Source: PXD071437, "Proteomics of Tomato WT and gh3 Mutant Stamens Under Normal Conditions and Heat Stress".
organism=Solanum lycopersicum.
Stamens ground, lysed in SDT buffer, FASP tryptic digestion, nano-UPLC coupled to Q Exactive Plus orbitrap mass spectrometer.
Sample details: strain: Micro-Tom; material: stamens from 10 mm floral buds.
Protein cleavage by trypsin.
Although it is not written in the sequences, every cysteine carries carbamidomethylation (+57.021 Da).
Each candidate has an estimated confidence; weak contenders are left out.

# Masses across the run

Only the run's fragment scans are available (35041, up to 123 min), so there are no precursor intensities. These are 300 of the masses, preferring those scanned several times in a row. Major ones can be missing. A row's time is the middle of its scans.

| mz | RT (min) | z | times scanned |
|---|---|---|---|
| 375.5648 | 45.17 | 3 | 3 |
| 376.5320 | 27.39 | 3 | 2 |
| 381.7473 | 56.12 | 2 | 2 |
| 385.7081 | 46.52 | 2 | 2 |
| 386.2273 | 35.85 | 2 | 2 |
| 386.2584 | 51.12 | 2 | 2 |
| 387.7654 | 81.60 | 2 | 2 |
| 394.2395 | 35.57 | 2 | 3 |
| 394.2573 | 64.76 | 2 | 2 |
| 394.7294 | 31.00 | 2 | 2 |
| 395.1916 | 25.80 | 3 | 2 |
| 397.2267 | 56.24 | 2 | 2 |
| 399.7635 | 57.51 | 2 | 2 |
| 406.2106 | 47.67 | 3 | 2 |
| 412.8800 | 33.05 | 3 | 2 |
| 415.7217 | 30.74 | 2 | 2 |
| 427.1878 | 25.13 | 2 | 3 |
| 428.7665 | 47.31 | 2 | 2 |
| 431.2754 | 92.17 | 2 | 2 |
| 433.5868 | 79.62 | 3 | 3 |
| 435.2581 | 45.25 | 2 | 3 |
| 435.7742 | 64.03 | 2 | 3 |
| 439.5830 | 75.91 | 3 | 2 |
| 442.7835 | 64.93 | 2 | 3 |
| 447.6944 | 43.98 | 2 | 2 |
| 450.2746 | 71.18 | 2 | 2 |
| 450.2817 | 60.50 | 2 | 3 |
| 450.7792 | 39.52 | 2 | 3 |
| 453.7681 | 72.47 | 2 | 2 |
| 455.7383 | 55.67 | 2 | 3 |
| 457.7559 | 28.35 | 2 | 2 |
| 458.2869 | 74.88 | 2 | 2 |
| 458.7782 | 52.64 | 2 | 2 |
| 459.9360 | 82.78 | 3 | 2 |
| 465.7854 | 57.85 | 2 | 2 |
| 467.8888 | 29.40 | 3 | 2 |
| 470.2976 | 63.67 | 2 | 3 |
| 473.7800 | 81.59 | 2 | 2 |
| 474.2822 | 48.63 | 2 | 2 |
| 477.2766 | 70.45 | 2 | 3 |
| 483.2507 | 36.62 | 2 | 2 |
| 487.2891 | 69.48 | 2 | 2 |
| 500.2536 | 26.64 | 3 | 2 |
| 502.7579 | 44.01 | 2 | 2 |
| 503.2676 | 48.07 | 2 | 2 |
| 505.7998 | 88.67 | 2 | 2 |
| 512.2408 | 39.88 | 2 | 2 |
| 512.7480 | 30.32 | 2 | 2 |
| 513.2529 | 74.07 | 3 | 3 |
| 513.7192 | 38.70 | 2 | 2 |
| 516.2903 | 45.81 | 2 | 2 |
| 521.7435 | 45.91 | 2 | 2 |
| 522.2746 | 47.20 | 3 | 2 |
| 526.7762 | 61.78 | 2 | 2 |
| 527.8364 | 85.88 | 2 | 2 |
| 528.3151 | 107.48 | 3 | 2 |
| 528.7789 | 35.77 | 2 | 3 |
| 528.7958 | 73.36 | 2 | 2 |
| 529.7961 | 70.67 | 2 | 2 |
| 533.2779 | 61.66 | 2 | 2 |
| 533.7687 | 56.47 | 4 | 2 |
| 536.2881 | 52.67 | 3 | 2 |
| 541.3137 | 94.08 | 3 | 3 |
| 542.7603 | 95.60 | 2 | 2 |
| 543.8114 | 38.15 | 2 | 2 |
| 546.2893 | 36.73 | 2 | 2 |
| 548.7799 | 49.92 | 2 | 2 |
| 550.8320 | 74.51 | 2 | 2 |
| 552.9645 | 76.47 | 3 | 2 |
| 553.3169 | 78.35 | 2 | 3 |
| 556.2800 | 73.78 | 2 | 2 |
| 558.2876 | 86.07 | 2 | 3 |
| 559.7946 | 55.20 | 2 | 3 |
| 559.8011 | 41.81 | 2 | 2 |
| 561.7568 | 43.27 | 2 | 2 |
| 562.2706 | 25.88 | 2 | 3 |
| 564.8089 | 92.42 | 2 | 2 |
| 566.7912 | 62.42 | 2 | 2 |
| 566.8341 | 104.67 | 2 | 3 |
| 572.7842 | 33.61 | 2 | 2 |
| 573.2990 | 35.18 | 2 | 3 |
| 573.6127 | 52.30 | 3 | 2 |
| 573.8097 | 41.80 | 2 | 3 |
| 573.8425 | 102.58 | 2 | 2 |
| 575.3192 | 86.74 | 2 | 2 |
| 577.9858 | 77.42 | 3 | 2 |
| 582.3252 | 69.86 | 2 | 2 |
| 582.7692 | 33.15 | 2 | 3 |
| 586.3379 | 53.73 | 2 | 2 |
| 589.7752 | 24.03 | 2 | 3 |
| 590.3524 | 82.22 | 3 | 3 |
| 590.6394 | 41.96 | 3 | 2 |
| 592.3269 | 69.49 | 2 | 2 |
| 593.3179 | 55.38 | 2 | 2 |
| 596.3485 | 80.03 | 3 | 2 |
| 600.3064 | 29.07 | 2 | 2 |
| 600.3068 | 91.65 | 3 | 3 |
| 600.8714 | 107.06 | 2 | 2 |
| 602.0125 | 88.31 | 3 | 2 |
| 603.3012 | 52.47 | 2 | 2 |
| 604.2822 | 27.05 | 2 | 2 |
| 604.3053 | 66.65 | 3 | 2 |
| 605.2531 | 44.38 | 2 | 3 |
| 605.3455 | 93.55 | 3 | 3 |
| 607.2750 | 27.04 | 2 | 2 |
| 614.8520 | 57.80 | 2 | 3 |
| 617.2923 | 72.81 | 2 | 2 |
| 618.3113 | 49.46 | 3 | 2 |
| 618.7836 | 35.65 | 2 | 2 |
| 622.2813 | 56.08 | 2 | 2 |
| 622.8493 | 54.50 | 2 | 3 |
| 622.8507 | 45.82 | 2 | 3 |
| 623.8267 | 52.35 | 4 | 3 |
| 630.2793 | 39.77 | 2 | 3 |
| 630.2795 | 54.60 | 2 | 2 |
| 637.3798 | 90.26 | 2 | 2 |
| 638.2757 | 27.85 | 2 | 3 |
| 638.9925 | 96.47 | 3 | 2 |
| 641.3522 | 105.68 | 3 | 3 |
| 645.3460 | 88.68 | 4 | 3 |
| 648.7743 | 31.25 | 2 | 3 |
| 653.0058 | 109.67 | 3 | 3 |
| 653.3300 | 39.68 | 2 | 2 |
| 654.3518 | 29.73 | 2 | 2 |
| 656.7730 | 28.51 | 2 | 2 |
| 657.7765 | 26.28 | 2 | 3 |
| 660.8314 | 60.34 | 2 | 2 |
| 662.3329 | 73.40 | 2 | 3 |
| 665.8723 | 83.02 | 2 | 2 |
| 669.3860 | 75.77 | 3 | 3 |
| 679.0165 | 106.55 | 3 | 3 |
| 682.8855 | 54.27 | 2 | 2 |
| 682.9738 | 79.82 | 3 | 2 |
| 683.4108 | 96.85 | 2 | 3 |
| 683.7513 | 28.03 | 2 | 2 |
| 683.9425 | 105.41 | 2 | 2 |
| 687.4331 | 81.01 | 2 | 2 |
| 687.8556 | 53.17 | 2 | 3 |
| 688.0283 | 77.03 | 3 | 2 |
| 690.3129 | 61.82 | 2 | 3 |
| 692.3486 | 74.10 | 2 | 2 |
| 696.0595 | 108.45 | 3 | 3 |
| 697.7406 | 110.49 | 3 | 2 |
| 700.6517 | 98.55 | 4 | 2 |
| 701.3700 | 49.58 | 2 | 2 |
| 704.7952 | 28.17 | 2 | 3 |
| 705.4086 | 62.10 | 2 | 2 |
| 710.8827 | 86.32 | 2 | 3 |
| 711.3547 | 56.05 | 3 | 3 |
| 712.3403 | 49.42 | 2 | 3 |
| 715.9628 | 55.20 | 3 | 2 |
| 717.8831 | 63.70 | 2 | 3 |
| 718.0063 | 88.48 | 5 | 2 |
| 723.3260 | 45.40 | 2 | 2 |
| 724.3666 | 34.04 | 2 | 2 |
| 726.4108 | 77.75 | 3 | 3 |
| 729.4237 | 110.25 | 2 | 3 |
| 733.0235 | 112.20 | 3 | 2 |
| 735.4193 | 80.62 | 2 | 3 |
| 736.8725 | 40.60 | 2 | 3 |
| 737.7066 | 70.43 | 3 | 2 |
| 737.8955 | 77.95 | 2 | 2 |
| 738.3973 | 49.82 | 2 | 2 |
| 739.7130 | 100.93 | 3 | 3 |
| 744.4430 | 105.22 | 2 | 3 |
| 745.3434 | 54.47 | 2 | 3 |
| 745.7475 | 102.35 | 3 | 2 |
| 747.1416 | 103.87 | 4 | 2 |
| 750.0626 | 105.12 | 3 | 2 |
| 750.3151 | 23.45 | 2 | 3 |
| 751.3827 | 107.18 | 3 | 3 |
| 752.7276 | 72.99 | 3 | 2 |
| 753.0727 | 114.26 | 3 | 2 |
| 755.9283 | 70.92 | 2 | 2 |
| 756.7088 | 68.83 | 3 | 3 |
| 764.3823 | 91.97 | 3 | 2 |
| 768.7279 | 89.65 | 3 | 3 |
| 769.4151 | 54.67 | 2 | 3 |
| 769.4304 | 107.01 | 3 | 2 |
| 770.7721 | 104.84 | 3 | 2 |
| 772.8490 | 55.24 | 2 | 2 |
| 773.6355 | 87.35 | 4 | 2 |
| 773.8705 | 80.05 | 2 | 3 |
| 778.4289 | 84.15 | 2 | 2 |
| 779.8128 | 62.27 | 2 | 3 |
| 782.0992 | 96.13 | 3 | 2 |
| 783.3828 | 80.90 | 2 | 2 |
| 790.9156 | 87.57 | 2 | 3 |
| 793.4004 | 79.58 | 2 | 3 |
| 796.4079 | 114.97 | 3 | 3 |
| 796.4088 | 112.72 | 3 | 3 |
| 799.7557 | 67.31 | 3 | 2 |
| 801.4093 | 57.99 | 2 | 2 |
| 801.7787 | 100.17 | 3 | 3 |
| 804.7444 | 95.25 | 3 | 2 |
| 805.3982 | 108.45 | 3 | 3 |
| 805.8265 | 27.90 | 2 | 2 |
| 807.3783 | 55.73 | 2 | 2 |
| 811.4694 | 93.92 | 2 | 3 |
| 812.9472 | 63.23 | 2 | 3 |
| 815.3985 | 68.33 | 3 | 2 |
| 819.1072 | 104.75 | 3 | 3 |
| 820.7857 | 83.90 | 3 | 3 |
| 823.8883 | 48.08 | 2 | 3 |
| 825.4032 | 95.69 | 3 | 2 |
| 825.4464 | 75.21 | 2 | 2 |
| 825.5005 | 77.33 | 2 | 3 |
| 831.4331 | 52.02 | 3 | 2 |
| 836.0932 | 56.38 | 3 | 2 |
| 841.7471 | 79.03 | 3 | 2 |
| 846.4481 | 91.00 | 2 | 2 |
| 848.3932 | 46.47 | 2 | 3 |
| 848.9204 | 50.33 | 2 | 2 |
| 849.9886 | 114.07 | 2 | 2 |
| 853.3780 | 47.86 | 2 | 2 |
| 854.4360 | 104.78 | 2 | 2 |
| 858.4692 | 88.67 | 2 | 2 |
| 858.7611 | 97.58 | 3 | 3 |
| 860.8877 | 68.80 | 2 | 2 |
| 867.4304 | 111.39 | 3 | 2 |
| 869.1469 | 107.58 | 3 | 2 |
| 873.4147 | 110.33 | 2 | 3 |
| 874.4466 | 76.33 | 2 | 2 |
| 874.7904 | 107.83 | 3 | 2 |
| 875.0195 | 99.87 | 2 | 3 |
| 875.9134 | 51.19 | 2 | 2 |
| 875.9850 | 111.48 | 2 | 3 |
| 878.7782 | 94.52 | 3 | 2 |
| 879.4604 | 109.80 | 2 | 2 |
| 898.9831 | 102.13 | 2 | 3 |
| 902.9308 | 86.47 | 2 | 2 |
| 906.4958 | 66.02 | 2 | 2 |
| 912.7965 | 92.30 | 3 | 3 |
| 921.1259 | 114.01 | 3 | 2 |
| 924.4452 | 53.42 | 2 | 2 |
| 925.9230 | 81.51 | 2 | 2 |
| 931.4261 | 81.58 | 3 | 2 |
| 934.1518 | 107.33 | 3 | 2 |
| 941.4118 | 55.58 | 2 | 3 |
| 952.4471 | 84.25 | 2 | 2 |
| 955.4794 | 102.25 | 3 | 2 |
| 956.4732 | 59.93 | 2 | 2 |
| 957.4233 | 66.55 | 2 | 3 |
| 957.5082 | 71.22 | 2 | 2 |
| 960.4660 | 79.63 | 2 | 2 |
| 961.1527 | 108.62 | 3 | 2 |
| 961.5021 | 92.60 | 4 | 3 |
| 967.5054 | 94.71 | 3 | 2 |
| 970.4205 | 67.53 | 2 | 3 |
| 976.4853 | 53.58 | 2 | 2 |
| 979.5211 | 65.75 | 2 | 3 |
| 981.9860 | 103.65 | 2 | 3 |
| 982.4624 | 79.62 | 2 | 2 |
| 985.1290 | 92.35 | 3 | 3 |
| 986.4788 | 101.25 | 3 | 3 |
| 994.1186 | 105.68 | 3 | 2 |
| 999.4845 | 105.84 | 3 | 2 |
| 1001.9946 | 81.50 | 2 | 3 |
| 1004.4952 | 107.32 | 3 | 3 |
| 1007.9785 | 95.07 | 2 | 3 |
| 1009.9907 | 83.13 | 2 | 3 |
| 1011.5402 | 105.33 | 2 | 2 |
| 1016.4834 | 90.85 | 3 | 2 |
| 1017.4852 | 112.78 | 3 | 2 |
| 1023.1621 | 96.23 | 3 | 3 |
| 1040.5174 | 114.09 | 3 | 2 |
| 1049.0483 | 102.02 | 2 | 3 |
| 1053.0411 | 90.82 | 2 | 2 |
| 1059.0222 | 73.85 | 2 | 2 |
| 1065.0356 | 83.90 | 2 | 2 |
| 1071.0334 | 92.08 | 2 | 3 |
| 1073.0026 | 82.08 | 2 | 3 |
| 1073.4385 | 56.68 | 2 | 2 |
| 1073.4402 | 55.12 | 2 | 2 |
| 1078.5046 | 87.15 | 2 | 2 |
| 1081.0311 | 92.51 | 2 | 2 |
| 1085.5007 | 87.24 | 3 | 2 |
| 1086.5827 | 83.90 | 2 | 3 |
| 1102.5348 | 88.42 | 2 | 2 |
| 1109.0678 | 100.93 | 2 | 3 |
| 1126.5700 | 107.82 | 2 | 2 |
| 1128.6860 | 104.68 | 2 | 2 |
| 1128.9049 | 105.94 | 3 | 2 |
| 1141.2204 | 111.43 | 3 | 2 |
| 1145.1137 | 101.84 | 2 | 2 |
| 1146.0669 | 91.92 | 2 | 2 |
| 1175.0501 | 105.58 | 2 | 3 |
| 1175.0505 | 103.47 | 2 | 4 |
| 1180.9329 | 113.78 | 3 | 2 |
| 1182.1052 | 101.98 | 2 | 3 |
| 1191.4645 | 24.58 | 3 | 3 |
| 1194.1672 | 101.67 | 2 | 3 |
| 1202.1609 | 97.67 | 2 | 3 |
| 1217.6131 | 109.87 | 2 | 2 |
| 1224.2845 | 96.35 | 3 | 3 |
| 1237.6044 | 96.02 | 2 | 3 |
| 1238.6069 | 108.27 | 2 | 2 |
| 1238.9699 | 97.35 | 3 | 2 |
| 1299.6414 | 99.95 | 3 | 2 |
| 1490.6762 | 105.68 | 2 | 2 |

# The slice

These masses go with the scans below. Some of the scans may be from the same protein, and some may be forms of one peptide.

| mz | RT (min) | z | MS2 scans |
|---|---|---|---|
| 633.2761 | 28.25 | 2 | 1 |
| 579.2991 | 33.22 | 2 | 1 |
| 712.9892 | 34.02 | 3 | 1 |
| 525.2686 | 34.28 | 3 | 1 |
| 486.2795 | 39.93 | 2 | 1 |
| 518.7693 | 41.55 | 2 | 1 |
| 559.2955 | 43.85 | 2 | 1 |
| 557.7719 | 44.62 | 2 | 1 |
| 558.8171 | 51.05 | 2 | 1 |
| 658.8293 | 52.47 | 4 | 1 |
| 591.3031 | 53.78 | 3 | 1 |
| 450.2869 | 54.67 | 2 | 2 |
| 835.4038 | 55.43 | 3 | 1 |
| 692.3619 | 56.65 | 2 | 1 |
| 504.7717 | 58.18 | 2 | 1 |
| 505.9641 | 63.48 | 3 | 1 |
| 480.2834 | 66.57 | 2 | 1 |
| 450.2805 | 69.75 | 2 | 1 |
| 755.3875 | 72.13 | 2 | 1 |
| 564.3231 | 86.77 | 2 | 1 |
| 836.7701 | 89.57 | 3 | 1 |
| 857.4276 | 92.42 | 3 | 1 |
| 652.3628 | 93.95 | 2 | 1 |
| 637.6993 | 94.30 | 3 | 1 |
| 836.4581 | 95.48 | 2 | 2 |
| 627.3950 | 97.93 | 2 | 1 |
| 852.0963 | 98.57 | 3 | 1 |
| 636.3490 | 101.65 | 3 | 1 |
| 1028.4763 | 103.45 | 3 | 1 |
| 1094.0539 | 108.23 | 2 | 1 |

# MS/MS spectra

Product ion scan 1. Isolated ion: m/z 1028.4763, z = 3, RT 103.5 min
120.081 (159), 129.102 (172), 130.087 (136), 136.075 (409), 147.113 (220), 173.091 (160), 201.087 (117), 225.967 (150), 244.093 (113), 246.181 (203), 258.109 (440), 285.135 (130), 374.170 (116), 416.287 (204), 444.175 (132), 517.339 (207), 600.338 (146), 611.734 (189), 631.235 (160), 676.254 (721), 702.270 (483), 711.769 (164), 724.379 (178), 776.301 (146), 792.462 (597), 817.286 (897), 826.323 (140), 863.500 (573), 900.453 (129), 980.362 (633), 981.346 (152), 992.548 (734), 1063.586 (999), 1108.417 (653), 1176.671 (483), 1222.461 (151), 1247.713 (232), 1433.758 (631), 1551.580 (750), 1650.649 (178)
Candidates, best first:
- HFDCAADYQNEAEVGEALAEAFQTGLVK - confident
From: Sorbitol related enzyme (LOC101248625, A0A3Q7EU34)
Annotated peaks: [(120.08, "F immonium"), (129.10, "y1-H2O"), (130.09, "y1-NH3"), (136.08, "Y immonium"), (147.11, "y1"), (173.09, "int. EA-CO"), (201.09, "int. EA"), (244.09, "int. NE"), (246.18, "y2"), (258.11, "int. AAD"), (285.14, "b2"), (416.29, "y4"), (444.18, "int. NEAE"), (517.34, "y5"), (611.73, "b10++"), (631.24, "b5"), (676.25, "b11++"), (702.27, "b6"), (711.77, "b12++"), (776.30, "b13++"), (792.46, "y7"), (817.29, "b7"), (863.50, "y8"), (980.36, "b8"), (992.55, "y9"), (1063.59, "y10"), (1108.42, "b9"), (1176.67, "y11"), (1222.46, "b10"), (1247.71, "y12"), (1433.76, "y14"), (1551.58, "b13"), (1650.65, "b14")]

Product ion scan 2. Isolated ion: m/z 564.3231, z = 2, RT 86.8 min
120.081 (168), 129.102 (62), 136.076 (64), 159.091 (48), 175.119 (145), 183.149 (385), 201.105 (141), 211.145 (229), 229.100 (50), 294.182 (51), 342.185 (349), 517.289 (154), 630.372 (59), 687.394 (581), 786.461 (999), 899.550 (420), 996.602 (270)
Candidates, best first:
- MPIVGLGVWR - confident
From: Sorbitol related enzyme (LOC101248625, A0A3Q7EU34)
Annotated peaks: [(159.09, "W immonium"), (175.12, "y1"), (183.15, "int. PI-CO"), (201.11, "a2"), (211.15, "int. PI"), (229.10, "b2"), (342.19, "b3"), (517.29, "y4"), (630.37, "y5"), (687.39, "y6"), (786.46, "y7"), (899.55, "y8"), (996.60, "y9")]

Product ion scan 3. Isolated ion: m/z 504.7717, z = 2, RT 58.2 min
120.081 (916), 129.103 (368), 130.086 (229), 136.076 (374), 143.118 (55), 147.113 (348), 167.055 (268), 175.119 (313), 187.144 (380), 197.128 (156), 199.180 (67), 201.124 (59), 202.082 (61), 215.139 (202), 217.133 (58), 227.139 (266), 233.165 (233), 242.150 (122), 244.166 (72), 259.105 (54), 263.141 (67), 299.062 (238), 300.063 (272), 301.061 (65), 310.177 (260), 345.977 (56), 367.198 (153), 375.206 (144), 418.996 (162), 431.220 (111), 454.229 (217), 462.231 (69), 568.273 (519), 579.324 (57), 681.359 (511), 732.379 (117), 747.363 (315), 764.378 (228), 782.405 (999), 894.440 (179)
Candidates, best first:
- (ac)-AITLNSGYK - confident
From: Sorbitol related enzyme (LOC101248625, A0A3Q7EU34)
Annotated peaks: [(129.10, "y1-H2O"), (130.09, "y1-NH3"), (136.08, "Y immonium"), (147.11, "y1"), (187.14, "int. IT-CO"), (197.13, "int. IT-H2O"), (202.08, "int. NS"), (215.14, "int. IT"), (227.14, "b2"), (259.11, "int. NSG"), (310.18, "y2"), (367.20, "y3"), (454.23, "y4"), (568.27, "y5"), (681.36, "y6"), (782.41, "y7")]

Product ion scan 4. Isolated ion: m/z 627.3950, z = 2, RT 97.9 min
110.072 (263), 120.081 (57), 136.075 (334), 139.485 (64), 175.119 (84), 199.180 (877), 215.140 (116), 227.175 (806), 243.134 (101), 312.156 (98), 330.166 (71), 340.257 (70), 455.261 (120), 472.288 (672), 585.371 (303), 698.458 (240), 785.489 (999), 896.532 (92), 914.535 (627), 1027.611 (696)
Candidates, best first:
- LLLESIIPSIR - confident
From: Uncharacterized protein (LOC101253323, A0A3Q7ICF8)
Annotated peaks: [(175.12, "y1"), (199.18, "a2"), (215.14, "int. LE-CO"), (227.18, "b2"), (243.13, "int. LE"), (312.16, "int. LES-H2O"), (330.17, "int. LES"), (340.26, "b3"), (455.26, "y4-NH3"), (472.29, "y4"), (585.37, "y5"), (698.46, "y6"), (785.49, "y7"), (896.53, "y8-H2O"), (914.54, "y8"), (1027.61, "y9")]

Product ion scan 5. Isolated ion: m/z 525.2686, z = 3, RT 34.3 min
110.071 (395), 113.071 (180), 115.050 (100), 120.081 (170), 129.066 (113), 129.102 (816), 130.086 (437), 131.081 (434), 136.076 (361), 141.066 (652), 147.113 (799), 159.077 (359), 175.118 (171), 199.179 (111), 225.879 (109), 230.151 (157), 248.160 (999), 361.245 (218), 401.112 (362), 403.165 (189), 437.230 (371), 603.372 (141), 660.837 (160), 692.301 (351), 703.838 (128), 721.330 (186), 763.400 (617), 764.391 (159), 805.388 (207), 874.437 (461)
Candidates, best first: unidentified

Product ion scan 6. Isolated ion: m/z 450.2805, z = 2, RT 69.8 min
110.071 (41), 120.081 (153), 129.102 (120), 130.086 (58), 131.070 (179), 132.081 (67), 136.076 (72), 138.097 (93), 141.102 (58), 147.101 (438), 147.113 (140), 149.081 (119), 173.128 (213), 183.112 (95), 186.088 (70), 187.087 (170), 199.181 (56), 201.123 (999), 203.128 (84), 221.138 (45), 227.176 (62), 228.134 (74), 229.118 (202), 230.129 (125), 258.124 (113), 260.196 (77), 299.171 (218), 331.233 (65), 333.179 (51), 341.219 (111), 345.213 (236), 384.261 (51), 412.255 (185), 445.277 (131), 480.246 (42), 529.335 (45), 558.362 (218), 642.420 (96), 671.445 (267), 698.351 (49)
Candidates, best first:
- DLLINAIK - confident
From: Sorbitol related enzyme (LOC101248625, A0A3Q7EU34)
Annotated peaks: [(129.10, "y1-H2O"), (130.09, "y1-NH3"), (147.11, "y1"), (201.12, "a2"), (229.12, "b2"), (260.20, "y2"), (299.17, "int. INA"), (331.23, "y3"), (341.22, "int. LIN"), (412.26, "int. LINA"), (445.28, "y4"), (558.36, "y5"), (671.45, "y6")]

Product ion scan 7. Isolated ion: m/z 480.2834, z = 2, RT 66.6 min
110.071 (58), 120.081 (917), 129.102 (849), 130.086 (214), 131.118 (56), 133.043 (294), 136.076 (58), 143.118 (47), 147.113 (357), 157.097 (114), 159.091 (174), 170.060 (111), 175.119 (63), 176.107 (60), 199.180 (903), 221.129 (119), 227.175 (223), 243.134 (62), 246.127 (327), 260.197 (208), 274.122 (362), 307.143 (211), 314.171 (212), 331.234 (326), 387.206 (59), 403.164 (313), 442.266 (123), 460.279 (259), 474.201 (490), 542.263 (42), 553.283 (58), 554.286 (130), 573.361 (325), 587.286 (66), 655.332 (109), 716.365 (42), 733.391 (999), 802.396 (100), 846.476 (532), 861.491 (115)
Candidates, best first:
- ILCIEALK - confident
From: Pectinesterase inhibitor domain-containing protein (A0A3Q7FKV6)
Annotated peaks: [(129.10, "y1-H2O"), (130.09, "y1-NH3"), (133.04, "C(cam) immonium"), (147.11, "y1"), (199.18, "a2"), (227.18, "b2"), (243.13, "int. IE"), (246.13, "int. LC-CO"), (260.20, "y2"), (274.12, "int. LC"), (314.17, "int. IEA"), (331.23, "y3"), (387.21, "b3"), (403.16, "int. CIE"), (442.27, "y4-H2O"), (460.28, "y4"), (474.20, "int. CIEA"), (573.36, "y5"), (716.37, "y6-NH3"), (733.39, "y6"), (846.48, "y7")]

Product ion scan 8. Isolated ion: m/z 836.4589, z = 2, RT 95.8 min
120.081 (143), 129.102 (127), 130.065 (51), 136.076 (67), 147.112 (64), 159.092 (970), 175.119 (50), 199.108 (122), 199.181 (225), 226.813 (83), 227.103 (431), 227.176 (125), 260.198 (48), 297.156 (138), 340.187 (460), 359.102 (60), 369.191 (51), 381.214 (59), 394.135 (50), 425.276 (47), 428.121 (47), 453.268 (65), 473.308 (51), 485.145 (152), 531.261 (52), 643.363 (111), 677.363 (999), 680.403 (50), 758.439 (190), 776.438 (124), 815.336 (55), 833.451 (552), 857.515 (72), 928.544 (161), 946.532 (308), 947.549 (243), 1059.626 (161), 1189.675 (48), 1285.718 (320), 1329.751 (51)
Candidates, best first: unknown

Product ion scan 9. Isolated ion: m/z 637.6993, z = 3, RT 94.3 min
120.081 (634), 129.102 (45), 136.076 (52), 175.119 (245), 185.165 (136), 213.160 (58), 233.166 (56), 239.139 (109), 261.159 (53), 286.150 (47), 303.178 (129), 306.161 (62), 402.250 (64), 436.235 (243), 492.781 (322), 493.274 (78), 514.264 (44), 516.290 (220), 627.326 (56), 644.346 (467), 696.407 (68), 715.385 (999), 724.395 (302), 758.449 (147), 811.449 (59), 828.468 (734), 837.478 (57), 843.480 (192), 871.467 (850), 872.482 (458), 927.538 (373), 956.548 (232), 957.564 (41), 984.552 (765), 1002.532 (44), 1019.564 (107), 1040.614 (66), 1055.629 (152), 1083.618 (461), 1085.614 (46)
Candidates, best first:
- LRDEPLFLVLAQNVQR - confident
From: Eukaryotic translation initiation factor 3 subunit C (A0A3Q7EPB0)
Annotated peaks: [(120.08, "F immonium"), (175.12, "y1"), (185.17, "int. LV-CO"), (213.16, "int. LV"), (233.17, "int. LF-CO"), (261.16, "int. LF"), (286.15, "y2-NH3"), (303.18, "y2"), (306.16, "b5++"), (402.25, "y3"), (436.24, "b7++"), (492.78, "b8++"), (514.26, "b4"), (516.29, "y4"), (627.33, "y5-NH3"), (644.35, "y5"), (696.41, "a6"), (715.39, "y6"), (724.40, "b6"), (811.45, "y7-NH3"), (828.47, "y7"), (871.47, "b7"), (927.54, "y8"), (984.55, "b8"), (1040.61, "y9"), (1055.63, "a9"), (1083.62, "b9")]

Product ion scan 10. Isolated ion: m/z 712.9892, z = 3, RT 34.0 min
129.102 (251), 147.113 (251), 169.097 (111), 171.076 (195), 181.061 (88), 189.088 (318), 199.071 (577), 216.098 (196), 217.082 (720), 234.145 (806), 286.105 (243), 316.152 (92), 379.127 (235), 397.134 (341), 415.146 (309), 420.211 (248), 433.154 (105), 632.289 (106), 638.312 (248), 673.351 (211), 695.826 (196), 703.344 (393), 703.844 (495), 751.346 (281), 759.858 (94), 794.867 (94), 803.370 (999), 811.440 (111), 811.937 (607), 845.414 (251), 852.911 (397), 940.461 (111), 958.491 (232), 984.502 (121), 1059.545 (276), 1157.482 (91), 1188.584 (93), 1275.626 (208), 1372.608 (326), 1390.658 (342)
Candidates, best first: unidentified

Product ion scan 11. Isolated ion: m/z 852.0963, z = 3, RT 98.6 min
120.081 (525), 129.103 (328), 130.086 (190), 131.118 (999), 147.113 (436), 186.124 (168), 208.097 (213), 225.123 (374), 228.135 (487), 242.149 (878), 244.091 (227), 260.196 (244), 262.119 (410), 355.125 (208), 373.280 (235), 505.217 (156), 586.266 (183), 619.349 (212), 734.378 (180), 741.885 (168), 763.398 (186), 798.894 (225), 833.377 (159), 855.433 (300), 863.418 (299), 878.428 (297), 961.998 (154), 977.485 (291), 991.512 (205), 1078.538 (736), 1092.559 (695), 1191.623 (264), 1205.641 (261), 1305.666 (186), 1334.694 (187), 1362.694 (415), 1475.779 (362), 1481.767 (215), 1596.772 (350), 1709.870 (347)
Candidates, best first:
- LQENFNVLDFEITKEDMDLIK - confident
From: Sorbitol related enzyme (LOC101248625, A0A3Q7EU34)
Annotated peaks: [(120.08, "F immonium"), (129.10, "y1-H2O"), (130.09, "y1-NH3"), (147.11, "y1"), (225.12, "b2-NH3"), (242.15, "b2"), (244.09, "int. EN"), (260.20, "y2"), (262.12, "int. NF"), (373.28, "y3"), (619.35, "y5"), (734.38, "y6"), (798.89, "y13++"), (855.43, "y14++"), (863.42, "y7"), (962.00, "y16++"), (991.51, "y8"), (1092.56, "y9"), (1205.64, "y10"), (1334.69, "y11"), (1481.77, "y12"), (1596.77, "y13"), (1709.87, "y14")]
Looks chimeric with: VQLGNITVDMVLGGMR, charge 2, m/z 851.95; its peaks: b2 228.14, y7 763.40, y9 977.49, y10 1078.54, y11 1191.62, y12 1305.67, y13 1362.69

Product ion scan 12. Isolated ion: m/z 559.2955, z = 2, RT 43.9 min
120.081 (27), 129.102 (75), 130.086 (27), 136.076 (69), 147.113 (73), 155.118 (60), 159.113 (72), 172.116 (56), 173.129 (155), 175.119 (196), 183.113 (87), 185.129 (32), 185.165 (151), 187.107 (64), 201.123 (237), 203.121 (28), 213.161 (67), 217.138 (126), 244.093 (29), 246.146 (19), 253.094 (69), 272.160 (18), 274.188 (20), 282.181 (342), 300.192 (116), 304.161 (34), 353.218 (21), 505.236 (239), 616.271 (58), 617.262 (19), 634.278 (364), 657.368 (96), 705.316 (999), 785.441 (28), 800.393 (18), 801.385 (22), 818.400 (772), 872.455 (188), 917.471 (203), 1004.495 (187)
Candidates, best first:
- LSVLAESNER - confident
From: Eukaryotic translation initiation factor 3 subunit C (A0A3Q7EPB0)
Annotated peaks: [(159.11, "int. SV-CO"), (173.13, "a2"), (175.12, "y1"), (183.11, "b2-H2O"), (185.13, "int. LA"), (185.17, "int. VL-CO"), (187.11, "int. SV"), (201.12, "b2"), (213.16, "int. VL"), (244.09, "int. NE"), (282.18, "b3-H2O"), (300.19, "b3"), (304.16, "y2"), (505.24, "y4"), (616.27, "y5-H2O"), (634.28, "y5"), (705.32, "y6"), (800.39, "y7-H2O"), (818.40, "y7"), (917.47, "y8"), (1004.50, "y9")]

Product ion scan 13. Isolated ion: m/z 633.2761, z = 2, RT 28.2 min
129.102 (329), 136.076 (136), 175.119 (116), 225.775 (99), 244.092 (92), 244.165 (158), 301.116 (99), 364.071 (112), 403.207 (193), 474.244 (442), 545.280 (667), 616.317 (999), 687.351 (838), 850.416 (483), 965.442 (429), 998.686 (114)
Candidates, best first:
- DGQDYAAAAGGGGR - confident
From: Eukaryotic translation initiation factor 3 subunit C (A0A3Q7EPB0)
Annotated peaks: [(136.08, "Y immonium"), (175.12, "y1"), (244.09, "int. QD"), (301.12, "b3"), (403.21, "y5"), (474.24, "y6"), (545.28, "y7"), (616.32, "y8"), (687.35, "y9"), (850.42, "y10"), (965.44, "y11")]

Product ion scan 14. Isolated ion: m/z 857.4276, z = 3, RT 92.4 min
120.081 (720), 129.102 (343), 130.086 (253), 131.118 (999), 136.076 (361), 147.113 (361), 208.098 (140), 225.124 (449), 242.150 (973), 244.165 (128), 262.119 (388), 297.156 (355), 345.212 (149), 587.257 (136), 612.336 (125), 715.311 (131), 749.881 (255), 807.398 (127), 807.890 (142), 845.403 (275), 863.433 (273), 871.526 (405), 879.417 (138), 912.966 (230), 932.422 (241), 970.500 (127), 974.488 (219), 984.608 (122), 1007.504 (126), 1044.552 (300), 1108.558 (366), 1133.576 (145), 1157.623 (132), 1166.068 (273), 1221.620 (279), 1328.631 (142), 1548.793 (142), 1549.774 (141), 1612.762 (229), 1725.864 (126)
Compared with scan 11, the neutral mass is about 15.99 Da heavier. Recurring here: that scan's b2 and y1. Moved by the same mass: scan 11's y7 to 879.42, y8 to 1007.50, y9 to 1108.56, y10 to 1221.62, y13 to 1612.76.
Candidates, best first:
- LQENFNVLDFEITKEDM(ox)DLIK - probable
From: Sorbitol related enzyme (LOC101248625, A0A3Q7EU34)
Annotated peaks: [(120.08, "F immonium"), (129.10, "y1-H2O"), (130.09, "y1-NH3"), (147.11, "y1"), (225.12, "b2-NH3"), (242.15, "b2"), (262.12, "int. NF"), (845.40, "b7"), (863.43, "y14++"), (879.42, "y7"), (912.97, "y15++"), (1007.50, "y8"), (1044.55, "y9-CH4SO"), (1108.56, "y9"), (1221.62, "y10"), (1612.76, "y13"), (1725.86, "y14")]
Looks chimeric with: TTLPAQPGIALSTGNYIVTVGIGTPK, charge 3, m/z 857.15; its peaks: y2 244.17, y3 345.21, b6 612.34, y9 871.53, y10 984.61

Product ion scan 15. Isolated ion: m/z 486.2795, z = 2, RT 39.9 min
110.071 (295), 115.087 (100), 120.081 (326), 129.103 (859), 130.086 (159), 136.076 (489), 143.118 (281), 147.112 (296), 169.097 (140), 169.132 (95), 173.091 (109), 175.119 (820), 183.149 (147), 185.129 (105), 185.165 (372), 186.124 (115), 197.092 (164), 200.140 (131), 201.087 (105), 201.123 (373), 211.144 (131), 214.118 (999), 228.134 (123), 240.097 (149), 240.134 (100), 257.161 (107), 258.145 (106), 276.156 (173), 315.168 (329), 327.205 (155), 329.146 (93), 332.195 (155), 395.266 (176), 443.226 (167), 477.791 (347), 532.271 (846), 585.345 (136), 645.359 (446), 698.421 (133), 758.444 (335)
Candidates, best first:
- VNLIAEQGK - confident
From: Uncharacterized protein (A0A3Q7G7I6)
Annotated peaks: [(129.10, "y1-H2O"), (130.09, "y1-NH3"), (147.11, "y1"), (186.12, "a2"), (197.09, "b2-NH3"), (214.12, "b2"), (315.17, "y3-NH3"), (327.21, "b3"), (329.15, "int. AEQ"), (332.20, "y3"), (443.23, "y4-H2O"), (532.27, "y5"), (645.36, "y6"), (758.44, "y7")]

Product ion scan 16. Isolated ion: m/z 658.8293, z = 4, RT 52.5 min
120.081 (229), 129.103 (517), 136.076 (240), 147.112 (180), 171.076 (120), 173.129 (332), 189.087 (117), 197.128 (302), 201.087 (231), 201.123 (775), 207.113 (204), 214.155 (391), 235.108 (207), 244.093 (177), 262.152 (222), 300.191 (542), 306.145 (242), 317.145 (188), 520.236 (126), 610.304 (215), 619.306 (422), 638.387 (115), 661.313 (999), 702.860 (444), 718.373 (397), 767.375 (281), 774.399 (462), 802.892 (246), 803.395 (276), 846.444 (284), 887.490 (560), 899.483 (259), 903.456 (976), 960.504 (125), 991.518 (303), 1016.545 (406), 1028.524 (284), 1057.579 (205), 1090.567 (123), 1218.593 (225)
Candidates, best first:
- KLAELTEGGEAESVEENKVVEESR - probable
From: Eukaryotic translation initiation factor 3 subunit C (A0A3Q7EPB0)
Annotated peaks: [(244.09, "int. EGG"), (262.15, "y2"), (520.24, "y4"), (619.31, "y5"), (638.39, "b6-H2O"), (702.86, "y12++"), (718.37, "y6"), (767.38, "y13++"), (802.89, "y14++"), (803.40, "y14++ isotope"), (899.48, "b9"), (960.50, "y8"), (1028.52, "b10"), (1218.59, "y10")]

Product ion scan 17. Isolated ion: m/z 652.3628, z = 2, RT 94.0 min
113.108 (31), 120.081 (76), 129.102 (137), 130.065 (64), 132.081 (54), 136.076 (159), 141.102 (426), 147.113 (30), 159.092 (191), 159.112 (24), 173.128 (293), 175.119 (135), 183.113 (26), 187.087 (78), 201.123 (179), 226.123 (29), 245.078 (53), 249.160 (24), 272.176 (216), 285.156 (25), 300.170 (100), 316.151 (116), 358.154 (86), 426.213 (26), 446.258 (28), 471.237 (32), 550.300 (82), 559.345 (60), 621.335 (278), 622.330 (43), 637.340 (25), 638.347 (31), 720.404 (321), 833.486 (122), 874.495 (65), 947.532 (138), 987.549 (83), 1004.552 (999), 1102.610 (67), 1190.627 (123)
Candidates, best first:
- IWGNLVAFVER - confident
From: Eukaryotic translation initiation factor 3 subunit C (A0A3Q7EPB0)
Annotated peaks: [(120.08, "F immonium"), (159.09, "W immonium"), (175.12, "y1"), (272.18, "a2"), (285.16, "int. GNL"), (300.17, "b2"), (358.15, "int. WGN"), (471.24, "b4"), (550.30, "y4"), (621.34, "y5"), (720.40, "y6"), (833.49, "y7"), (947.53, "y8"), (1004.55, "y9"), (1190.63, "y10")]

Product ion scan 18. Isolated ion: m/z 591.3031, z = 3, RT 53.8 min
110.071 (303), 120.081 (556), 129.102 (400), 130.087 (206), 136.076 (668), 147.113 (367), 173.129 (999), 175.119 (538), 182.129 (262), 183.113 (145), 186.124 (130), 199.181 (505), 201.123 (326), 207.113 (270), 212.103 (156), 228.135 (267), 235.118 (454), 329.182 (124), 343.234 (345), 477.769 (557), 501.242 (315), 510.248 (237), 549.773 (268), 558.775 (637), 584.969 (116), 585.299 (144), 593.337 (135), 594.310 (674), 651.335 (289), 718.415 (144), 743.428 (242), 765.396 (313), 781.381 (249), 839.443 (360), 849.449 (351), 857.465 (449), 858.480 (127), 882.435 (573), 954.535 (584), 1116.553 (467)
Candidates, best first:
- SLQVIDPHTSQYVER - confident
From: Eukaryotic translation initiation factor 3 subunit C (A0A3Q7EPB0)
Annotated peaks: [(110.07, "H immonium"), (136.08, "Y immonium"), (173.13, "a2"), (175.12, "y1"), (183.11, "b2-H2O"), (201.12, "b2"), (228.14, "int. QV"), (235.12, "int. PH"), (329.18, "b3"), (501.24, "y8-H2O++"), (510.25, "y8++"), (549.77, "y9-H2O++"), (558.78, "y9++"), (585.30, "p-H2O+++"), (781.38, "y6"), (882.44, "y7"), (1116.55, "y9")]

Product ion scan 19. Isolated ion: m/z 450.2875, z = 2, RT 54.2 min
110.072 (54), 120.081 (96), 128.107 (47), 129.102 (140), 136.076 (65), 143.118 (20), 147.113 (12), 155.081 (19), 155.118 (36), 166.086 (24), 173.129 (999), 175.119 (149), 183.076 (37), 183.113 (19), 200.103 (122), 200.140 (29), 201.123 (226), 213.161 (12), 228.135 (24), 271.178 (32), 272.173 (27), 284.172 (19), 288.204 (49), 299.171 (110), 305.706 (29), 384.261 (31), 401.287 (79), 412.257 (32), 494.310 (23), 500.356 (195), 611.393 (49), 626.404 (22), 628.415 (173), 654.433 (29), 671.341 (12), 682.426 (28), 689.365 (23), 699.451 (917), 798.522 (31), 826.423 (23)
Candidates, best first:
- TVAQVILR - confident
From: Sorbitol related enzyme (LOC101248625, A0A3Q7EU34)
Annotated peaks: [(173.13, "a2"), (175.12, "y1"), (183.11, "b2-H2O"), (200.10, "int. AQ"), (200.14, "int. QV-CO"), (201.12, "b2"), (213.16, "int. VI"), (228.14, "int. QV"), (271.18, "y2-NH3"), (288.20, "y2"), (299.17, "int. VAQ"), (384.26, "y3-NH3"), (401.29, "y3"), (412.26, "int. AQVI"), (500.36, "y4"), (611.39, "y5-NH3"), (628.42, "y5"), (682.43, "y6-NH3"), (699.45, "y6"), (798.52, "y7")]

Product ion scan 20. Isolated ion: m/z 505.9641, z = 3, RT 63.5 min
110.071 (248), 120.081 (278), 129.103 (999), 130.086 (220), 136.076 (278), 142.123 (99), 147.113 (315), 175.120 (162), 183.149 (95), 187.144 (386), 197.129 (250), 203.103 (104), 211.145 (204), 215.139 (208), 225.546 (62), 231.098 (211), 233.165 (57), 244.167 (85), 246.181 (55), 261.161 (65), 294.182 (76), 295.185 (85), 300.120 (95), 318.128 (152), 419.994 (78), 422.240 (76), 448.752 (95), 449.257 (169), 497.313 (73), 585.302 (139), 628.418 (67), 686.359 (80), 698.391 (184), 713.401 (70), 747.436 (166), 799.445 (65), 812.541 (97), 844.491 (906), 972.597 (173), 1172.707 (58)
Candidates, best first:
- ITESIKPPNLYIK - confident
From: Eukaryotic translation initiation factor 3 subunit C (A0A3Q7EPB0)
Annotated peaks: [(129.10, "y1-H2O"), (130.09, "y1-NH3"), (136.08, "Y immonium"), (147.11, "y1"), (187.14, "a2"), (197.13, "b2-H2O"), (203.10, "int. TE-CO"), (215.14, "b2"), (231.10, "int. TE"), (300.12, "int. TES-H2O"), (318.13, "int. TES"), (422.24, "int. PPNL"), (585.30, "int. PPNLY"), (698.39, "int. PPNLYI"), (747.44, "y6"), (844.49, "y7"), (972.60, "y8"), (1172.71, "y10")]

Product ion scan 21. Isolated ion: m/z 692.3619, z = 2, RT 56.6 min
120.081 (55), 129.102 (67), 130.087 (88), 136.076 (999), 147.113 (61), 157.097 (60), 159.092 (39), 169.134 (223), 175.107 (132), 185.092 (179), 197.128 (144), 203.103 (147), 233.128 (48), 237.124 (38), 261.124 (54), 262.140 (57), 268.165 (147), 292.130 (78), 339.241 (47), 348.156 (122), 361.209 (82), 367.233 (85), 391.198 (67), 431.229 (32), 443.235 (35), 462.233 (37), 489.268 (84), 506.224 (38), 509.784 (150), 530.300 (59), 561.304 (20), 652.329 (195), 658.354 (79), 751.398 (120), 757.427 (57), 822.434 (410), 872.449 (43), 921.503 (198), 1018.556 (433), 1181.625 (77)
Candidates, best first: unknown

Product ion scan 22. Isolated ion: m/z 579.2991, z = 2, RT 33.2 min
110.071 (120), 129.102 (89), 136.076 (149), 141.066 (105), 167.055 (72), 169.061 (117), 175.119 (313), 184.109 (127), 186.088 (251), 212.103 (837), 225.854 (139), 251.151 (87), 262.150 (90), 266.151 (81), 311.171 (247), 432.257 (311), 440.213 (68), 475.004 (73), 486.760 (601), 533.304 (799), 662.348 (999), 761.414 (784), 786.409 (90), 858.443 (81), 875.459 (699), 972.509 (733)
Candidates, best first:
- ANPNVETGISR - confident
From: Pectinesterase inhibitor domain-containing protein (A0A3Q7FKV6)
Annotated peaks: [(169.06, "b2-NH3"), (175.12, "y1"), (184.11, "int. NP-CO"), (186.09, "b2"), (212.10, "int. NP"), (262.15, "y2"), (311.17, "int. PNV"), (432.26, "y4"), (440.21, "int. PNVE"), (486.76, "y9++"), (533.30, "y5"), (662.35, "y6"), (761.41, "y7"), (875.46, "y8"), (972.51, "y9")]

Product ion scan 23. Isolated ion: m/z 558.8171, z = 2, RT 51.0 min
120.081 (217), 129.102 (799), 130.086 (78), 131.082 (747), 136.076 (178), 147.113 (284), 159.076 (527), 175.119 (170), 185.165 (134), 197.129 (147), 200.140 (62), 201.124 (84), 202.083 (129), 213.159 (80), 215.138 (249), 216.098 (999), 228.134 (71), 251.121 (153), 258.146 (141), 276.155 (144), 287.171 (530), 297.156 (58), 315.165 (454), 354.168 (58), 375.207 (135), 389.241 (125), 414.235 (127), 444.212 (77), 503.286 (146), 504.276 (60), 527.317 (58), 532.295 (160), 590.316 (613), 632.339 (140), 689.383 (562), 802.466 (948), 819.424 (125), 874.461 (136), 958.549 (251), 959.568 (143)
Candidates, best first:
- SAGVIVSNLEK - confident
From: Pectinesterase inhibitor domain-containing protein (A0A3Q7FKV6)
Annotated peaks: [(129.10, "y1-H2O"), (130.09, "y1-NH3"), (131.08, "a2"), (147.11, "y1"), (159.08, "b2"), (185.17, "int. VI-CO"), (200.14, "int. NL-CO"), (202.08, "int. SN"), (213.16, "int. VI"), (216.10, "b3"), (228.13, "int. NL"), (258.15, "y2-H2O"), (276.16, "y2"), (287.17, "a4"), (297.16, "b4-H2O"), (315.17, "b4"), (389.24, "y3"), (414.24, "int. IVSN"), (444.21, "int. SNLE"), (503.29, "y4"), (527.32, "b6"), (590.32, "y5"), (689.38, "y6"), (802.47, "y7"), (958.55, "y9")]

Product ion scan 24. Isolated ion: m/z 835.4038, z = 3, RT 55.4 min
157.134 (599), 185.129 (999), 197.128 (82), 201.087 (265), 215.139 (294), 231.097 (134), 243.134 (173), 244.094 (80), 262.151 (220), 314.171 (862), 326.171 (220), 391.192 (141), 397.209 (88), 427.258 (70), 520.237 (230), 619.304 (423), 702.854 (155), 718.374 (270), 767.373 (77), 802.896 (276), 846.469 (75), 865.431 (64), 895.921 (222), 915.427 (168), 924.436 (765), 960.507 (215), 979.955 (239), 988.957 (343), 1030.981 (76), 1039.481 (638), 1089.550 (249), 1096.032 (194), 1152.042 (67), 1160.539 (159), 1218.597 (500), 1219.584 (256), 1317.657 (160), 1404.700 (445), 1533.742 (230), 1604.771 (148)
Against scan 16, this peptide measures about 128.10 Da lighter. Shared peaks include that scan's y4, y5, y6, y8, y10, y12++, y13++ and y14++.
Candidates, best first:
- LAELTEGGEAESVEENKVVEESR - confident
From: Eukaryotic translation initiation factor 3 subunit C (A0A3Q7EPB0)
Annotated peaks: [(157.13, "a2"), (185.13, "b2"), (197.13, "int. LT-H2O"), (201.09, "int. AE"), (215.14, "int. LT"), (231.10, "int. TE"), (243.13, "int. EL"), (244.09, "int. EN"), (262.15, "y2"), (314.17, "b3"), (391.19, "y3"), (427.26, "b4"), (520.24, "y4"), (619.30, "y5"), (702.85, "y12++"), (718.37, "y6"), (767.37, "y13++"), (802.90, "y14++"), (846.47, "y7"), (895.92, "y16++"), (915.43, "y17-H2O++"), (924.44, "y17++"), (960.51, "y8"), (979.96, "y18-H2O++"), (988.96, "y18++"), (1039.48, "y19++"), (1089.55, "y9"), (1096.03, "y20++"), (1152.04, "y21-NH3++"), (1160.54, "y21++"), (1218.60, "y10"), (1317.66, "y11"), (1404.70, "y12"), (1533.74, "y13"), (1604.77, "y14")]

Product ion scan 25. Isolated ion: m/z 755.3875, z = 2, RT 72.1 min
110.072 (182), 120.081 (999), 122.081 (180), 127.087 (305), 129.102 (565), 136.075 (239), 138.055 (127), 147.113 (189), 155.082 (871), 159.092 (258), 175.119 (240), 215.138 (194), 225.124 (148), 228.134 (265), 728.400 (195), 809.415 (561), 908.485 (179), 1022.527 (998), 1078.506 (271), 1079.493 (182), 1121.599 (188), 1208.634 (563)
Candidates, best first:
- GPFSVNVEQTIYR - confident
From: DNA replication licensing factor MCM2 (LOC101260396, A0A3Q7JLR8)
Annotated peaks: [(120.08, "F immonium"), (127.09, "a2"), (136.08, "Y immonium"), (155.08, "b2"), (175.12, "y1"), (215.14, "int. TI"), (809.42, "y6"), (908.49, "y7"), (1022.53, "y8"), (1121.60, "y9"), (1208.63, "y10")]

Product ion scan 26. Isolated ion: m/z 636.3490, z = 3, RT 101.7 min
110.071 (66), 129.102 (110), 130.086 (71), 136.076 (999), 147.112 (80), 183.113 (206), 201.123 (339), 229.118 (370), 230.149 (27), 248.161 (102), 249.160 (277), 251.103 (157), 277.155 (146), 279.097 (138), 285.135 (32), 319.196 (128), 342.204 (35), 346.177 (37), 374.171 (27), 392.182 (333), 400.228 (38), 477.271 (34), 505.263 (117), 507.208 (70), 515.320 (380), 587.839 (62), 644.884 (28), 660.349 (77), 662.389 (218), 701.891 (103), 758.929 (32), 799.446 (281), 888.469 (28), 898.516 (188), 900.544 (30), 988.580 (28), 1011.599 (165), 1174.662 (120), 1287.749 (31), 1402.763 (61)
Candidates, best first:
- LDYLDLYLVHFPVATK - confident
From: Sorbitol related enzyme (LOC101248625, A0A3Q7EU34)
Annotated peaks: [(110.07, "H immonium"), (129.10, "y1-H2O"), (130.09, "y1-NH3"), (136.08, "Y immonium"), (147.11, "y1"), (201.12, "a2"), (229.12, "b2"), (230.15, "y2-H2O"), (248.16, "y2"), (249.16, "y5-H2O++"), (251.10, "int. DY-CO"), (277.16, "int. YL"), (279.10, "int. DY"), (285.14, "int. HF"), (319.20, "y3"), (342.20, "int. LDL"), (374.17, "b3-H2O"), (392.18, "b3"), (400.23, "y7++"), (477.27, "a4"), (505.26, "b4"), (507.21, "int. DYLD"), (515.32, "y5"), (587.84, "y10++"), (662.39, "y6"), (701.89, "y12++"), (799.45, "y7"), (888.47, "y15-H2O++"), (898.52, "y8"), (1011.60, "y9"), (1174.66, "y10"), (1287.75, "y11"), (1402.76, "y12")]

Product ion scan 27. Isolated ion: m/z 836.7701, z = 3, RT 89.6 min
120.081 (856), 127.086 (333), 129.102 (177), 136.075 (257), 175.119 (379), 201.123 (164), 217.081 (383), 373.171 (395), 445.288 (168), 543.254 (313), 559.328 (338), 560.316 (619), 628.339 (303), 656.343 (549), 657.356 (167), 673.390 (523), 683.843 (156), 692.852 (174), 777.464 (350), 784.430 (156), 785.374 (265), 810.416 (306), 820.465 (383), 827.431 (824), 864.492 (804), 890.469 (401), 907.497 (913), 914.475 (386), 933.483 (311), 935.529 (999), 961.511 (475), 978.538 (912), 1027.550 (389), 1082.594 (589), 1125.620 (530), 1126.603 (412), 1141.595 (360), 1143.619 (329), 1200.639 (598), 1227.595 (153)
Candidates, best first: unknown
Several fragments fit a peptide of similar m/z: SEVGVGPLTWSPMLAK, charge 2, m/z 836.44; its peaks: b2 217.08, b4 373.17, y5 559.33, y8 933.48, y10 1143.62, y11 1200.64

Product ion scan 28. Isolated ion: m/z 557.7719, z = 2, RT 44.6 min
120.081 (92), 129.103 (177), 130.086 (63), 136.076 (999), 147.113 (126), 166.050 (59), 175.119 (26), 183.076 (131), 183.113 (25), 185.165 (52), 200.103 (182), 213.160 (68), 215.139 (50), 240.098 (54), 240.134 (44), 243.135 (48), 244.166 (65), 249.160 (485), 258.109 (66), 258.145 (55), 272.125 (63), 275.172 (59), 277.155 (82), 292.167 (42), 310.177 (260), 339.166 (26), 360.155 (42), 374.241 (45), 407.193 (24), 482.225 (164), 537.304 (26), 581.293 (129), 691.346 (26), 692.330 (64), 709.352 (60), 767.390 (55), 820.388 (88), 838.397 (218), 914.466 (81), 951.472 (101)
Candidates, best first:
- YLEQVGDYK - confident
From: Eukaryotic translation initiation factor 3 subunit C (A0A3Q7EPB0)
Annotated peaks: [(129.10, "y1-H2O"), (130.09, "y1-NH3"), (136.08, "Y immonium"), (147.11, "y1"), (215.14, "int. LE-CO"), (240.10, "int. EQ-H2O"), (243.14, "int. LE"), (249.16, "a2"), (258.11, "int. EQ"), (272.13, "int. VGD"), (277.16, "b2"), (292.17, "y2-H2O"), (310.18, "y2"), (407.19, "y3-H2O"), (482.23, "y4"), (581.29, "y5"), (691.35, "y6-H2O"), (692.33, "y6-NH3"), (709.35, "y6"), (820.39, "y7-H2O"), (838.40, "y7"), (951.47, "y8")]
Looks chimeric with: AQFTEYVQK, charge 2, m/z 557.28; its peaks: b2 200.10, y2 275.17, y3 374.24, y4 537.30, y6 767.39, y7 914.47

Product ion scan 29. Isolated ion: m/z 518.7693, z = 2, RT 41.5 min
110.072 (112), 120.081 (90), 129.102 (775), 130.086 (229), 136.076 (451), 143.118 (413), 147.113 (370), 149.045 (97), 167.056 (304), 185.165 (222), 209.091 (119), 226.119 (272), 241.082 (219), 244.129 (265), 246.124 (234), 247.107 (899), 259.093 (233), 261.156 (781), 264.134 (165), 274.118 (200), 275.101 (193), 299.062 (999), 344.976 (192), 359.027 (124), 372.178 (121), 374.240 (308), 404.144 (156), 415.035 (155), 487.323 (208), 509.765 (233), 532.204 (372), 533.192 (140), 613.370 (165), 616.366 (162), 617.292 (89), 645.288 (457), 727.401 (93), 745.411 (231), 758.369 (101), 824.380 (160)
Candidates, best first:
- QYEELINK - confident
From: Eukaryotic translation initiation factor 3 subunit C (A0A3Q7EPB0)
Annotated peaks: [(129.10, "y1-H2O"), (130.09, "y1-NH3"), (136.08, "Y immonium"), (147.11, "y1"), (241.08, "int. EE-H2O"), (244.13, "y2-NH3"), (259.09, "int. EE"), (261.16, "y2"), (264.13, "a2"), (274.12, "b2-H2O"), (275.10, "b2-NH3"), (372.18, "int. EEL"), (374.24, "y3"), (404.14, "b3-NH3"), (487.32, "y4"), (509.77, "p-H2O++"), (532.20, "b4-H2O"), (533.19, "b4-NH3"), (616.37, "y5"), (645.29, "b5-H2O"), (727.40, "y6-H2O"), (745.41, "y6"), (758.37, "b6-H2O")]

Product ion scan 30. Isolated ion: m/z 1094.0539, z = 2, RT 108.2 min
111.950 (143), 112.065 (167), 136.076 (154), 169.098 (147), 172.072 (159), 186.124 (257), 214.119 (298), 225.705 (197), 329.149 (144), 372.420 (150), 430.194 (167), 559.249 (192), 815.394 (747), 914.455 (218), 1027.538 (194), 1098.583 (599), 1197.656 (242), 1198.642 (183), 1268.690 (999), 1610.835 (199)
Candidates, best first: not identified

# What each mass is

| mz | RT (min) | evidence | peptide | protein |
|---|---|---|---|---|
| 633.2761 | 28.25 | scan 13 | DGQDYAAAAGGGGR | Eukaryotic translation initiation factor 3 subunit C (A0A3Q7EPB0) |
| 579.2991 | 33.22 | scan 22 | ANPNVETGISR | Pectinesterase inhibitor domain-containing protein (A0A3Q7FKV6) |
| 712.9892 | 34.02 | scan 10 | unknown | - |
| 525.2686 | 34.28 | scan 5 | unknown | - |
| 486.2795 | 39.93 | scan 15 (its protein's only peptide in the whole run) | VNLIAEQGK | Uncharacterized protein (A0A3Q7G7I6) (rests on one peptide) |
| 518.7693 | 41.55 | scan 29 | QYEELINK | Eukaryotic translation initiation factor 3 subunit C (A0A3Q7EPB0) |
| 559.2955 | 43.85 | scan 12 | LSVLAESNER | Eukaryotic translation initiation factor 3 subunit C (A0A3Q7EPB0) |
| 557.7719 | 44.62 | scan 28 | YLEQVGDYK | Eukaryotic translation initiation factor 3 subunit C (A0A3Q7EPB0) |
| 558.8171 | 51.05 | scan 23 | SAGVIVSNLEK | Pectinesterase inhibitor domain-containing protein (A0A3Q7FKV6) |
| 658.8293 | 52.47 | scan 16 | KLAELTEGGEAESVEENKVVEESR | Eukaryotic translation initiation factor 3 subunit C (A0A3Q7EPB0) |
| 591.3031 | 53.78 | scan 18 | SLQVIDPHTSQYVER | Eukaryotic translation initiation factor 3 subunit C (A0A3Q7EPB0) |
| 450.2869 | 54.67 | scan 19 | TVAQVILR | Sorbitol related enzyme (A0A3Q7EU34) |
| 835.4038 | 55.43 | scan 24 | LAELTEGGEAESVEENKVVEESR | Eukaryotic translation initiation factor 3 subunit C (A0A3Q7EPB0) |
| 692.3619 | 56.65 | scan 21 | unknown | - |
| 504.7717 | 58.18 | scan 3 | (ac)-AITLNSGYK | Sorbitol related enzyme (A0A3Q7EU34) |
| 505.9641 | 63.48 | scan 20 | ITESIKPPNLYIK | Eukaryotic translation initiation factor 3 subunit C (A0A3Q7EPB0) |
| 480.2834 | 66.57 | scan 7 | ILCIEALK | Pectinesterase inhibitor domain-containing protein (A0A3Q7FKV6) |
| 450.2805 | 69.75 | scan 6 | DLLINAIK | Sorbitol related enzyme (A0A3Q7EU34) |
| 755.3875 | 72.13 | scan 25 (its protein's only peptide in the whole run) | GPFSVNVEQTIYR | DNA replication licensing factor MCM2 (A0A3Q7JLR8) (rests on one peptide) |
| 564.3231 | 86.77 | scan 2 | MPIVGLGVWR | Sorbitol related enzyme (A0A3Q7EU34) |
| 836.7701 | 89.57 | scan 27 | unknown | - |
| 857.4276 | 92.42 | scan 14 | LQENFNVLDFEITKEDM(ox)DLIK | Sorbitol related enzyme (A0A3Q7EU34) |
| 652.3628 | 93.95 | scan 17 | IWGNLVAFVER | Eukaryotic translation initiation factor 3 subunit C (A0A3Q7EPB0) |
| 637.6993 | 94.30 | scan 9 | LRDEPLFLVLAQNVQR | Eukaryotic translation initiation factor 3 subunit C (A0A3Q7EPB0) |
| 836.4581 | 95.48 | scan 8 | unknown | - |
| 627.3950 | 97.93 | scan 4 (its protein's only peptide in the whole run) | LLLESIIPSIR | Uncharacterized protein (A0A3Q7ICF8) (rests on one peptide) |
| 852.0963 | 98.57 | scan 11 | LQENFNVLDFEITKEDMDLIK | Sorbitol related enzyme (A0A3Q7EU34) |
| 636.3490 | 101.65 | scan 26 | LDYLDLYLVHFPVATK | Sorbitol related enzyme (A0A3Q7EU34) |
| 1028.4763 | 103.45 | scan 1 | HFDCAADYQNEAEVGEALAEAFQTGLVK | Sorbitol related enzyme (A0A3Q7EU34) |
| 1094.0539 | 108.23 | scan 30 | unknown | - |

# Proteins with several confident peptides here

- Scans 1, 2, 3, 6, 11, 14, 19 and 26: 7 peptides of Sorbitol related enzyme (LOC101248625, A0A3Q7EU34). These scans cover residues 2-20, 28-35, 40-67, 98-113, 242-249 and 268-288 of its 309 residues.
- Scans 7, 22 and 23: 3 peptides of Pectinesterase inhibitor domain-containing protein (A0A3Q7FKV6). These scans cover residues 62-69, 77-87 and 161-171 of its 190 residues.
- Scans 9, 12, 13, 16, 17, 18, 20, 24, 28 and 29: 10 peptides of Eukaryotic translation initiation factor 3 subunit C (A0A3Q7EPB0). These scans cover residues 107-119, 162-169, 358-368, 376-415, 441-464, 800-809 and 829-842 of its 917 residues.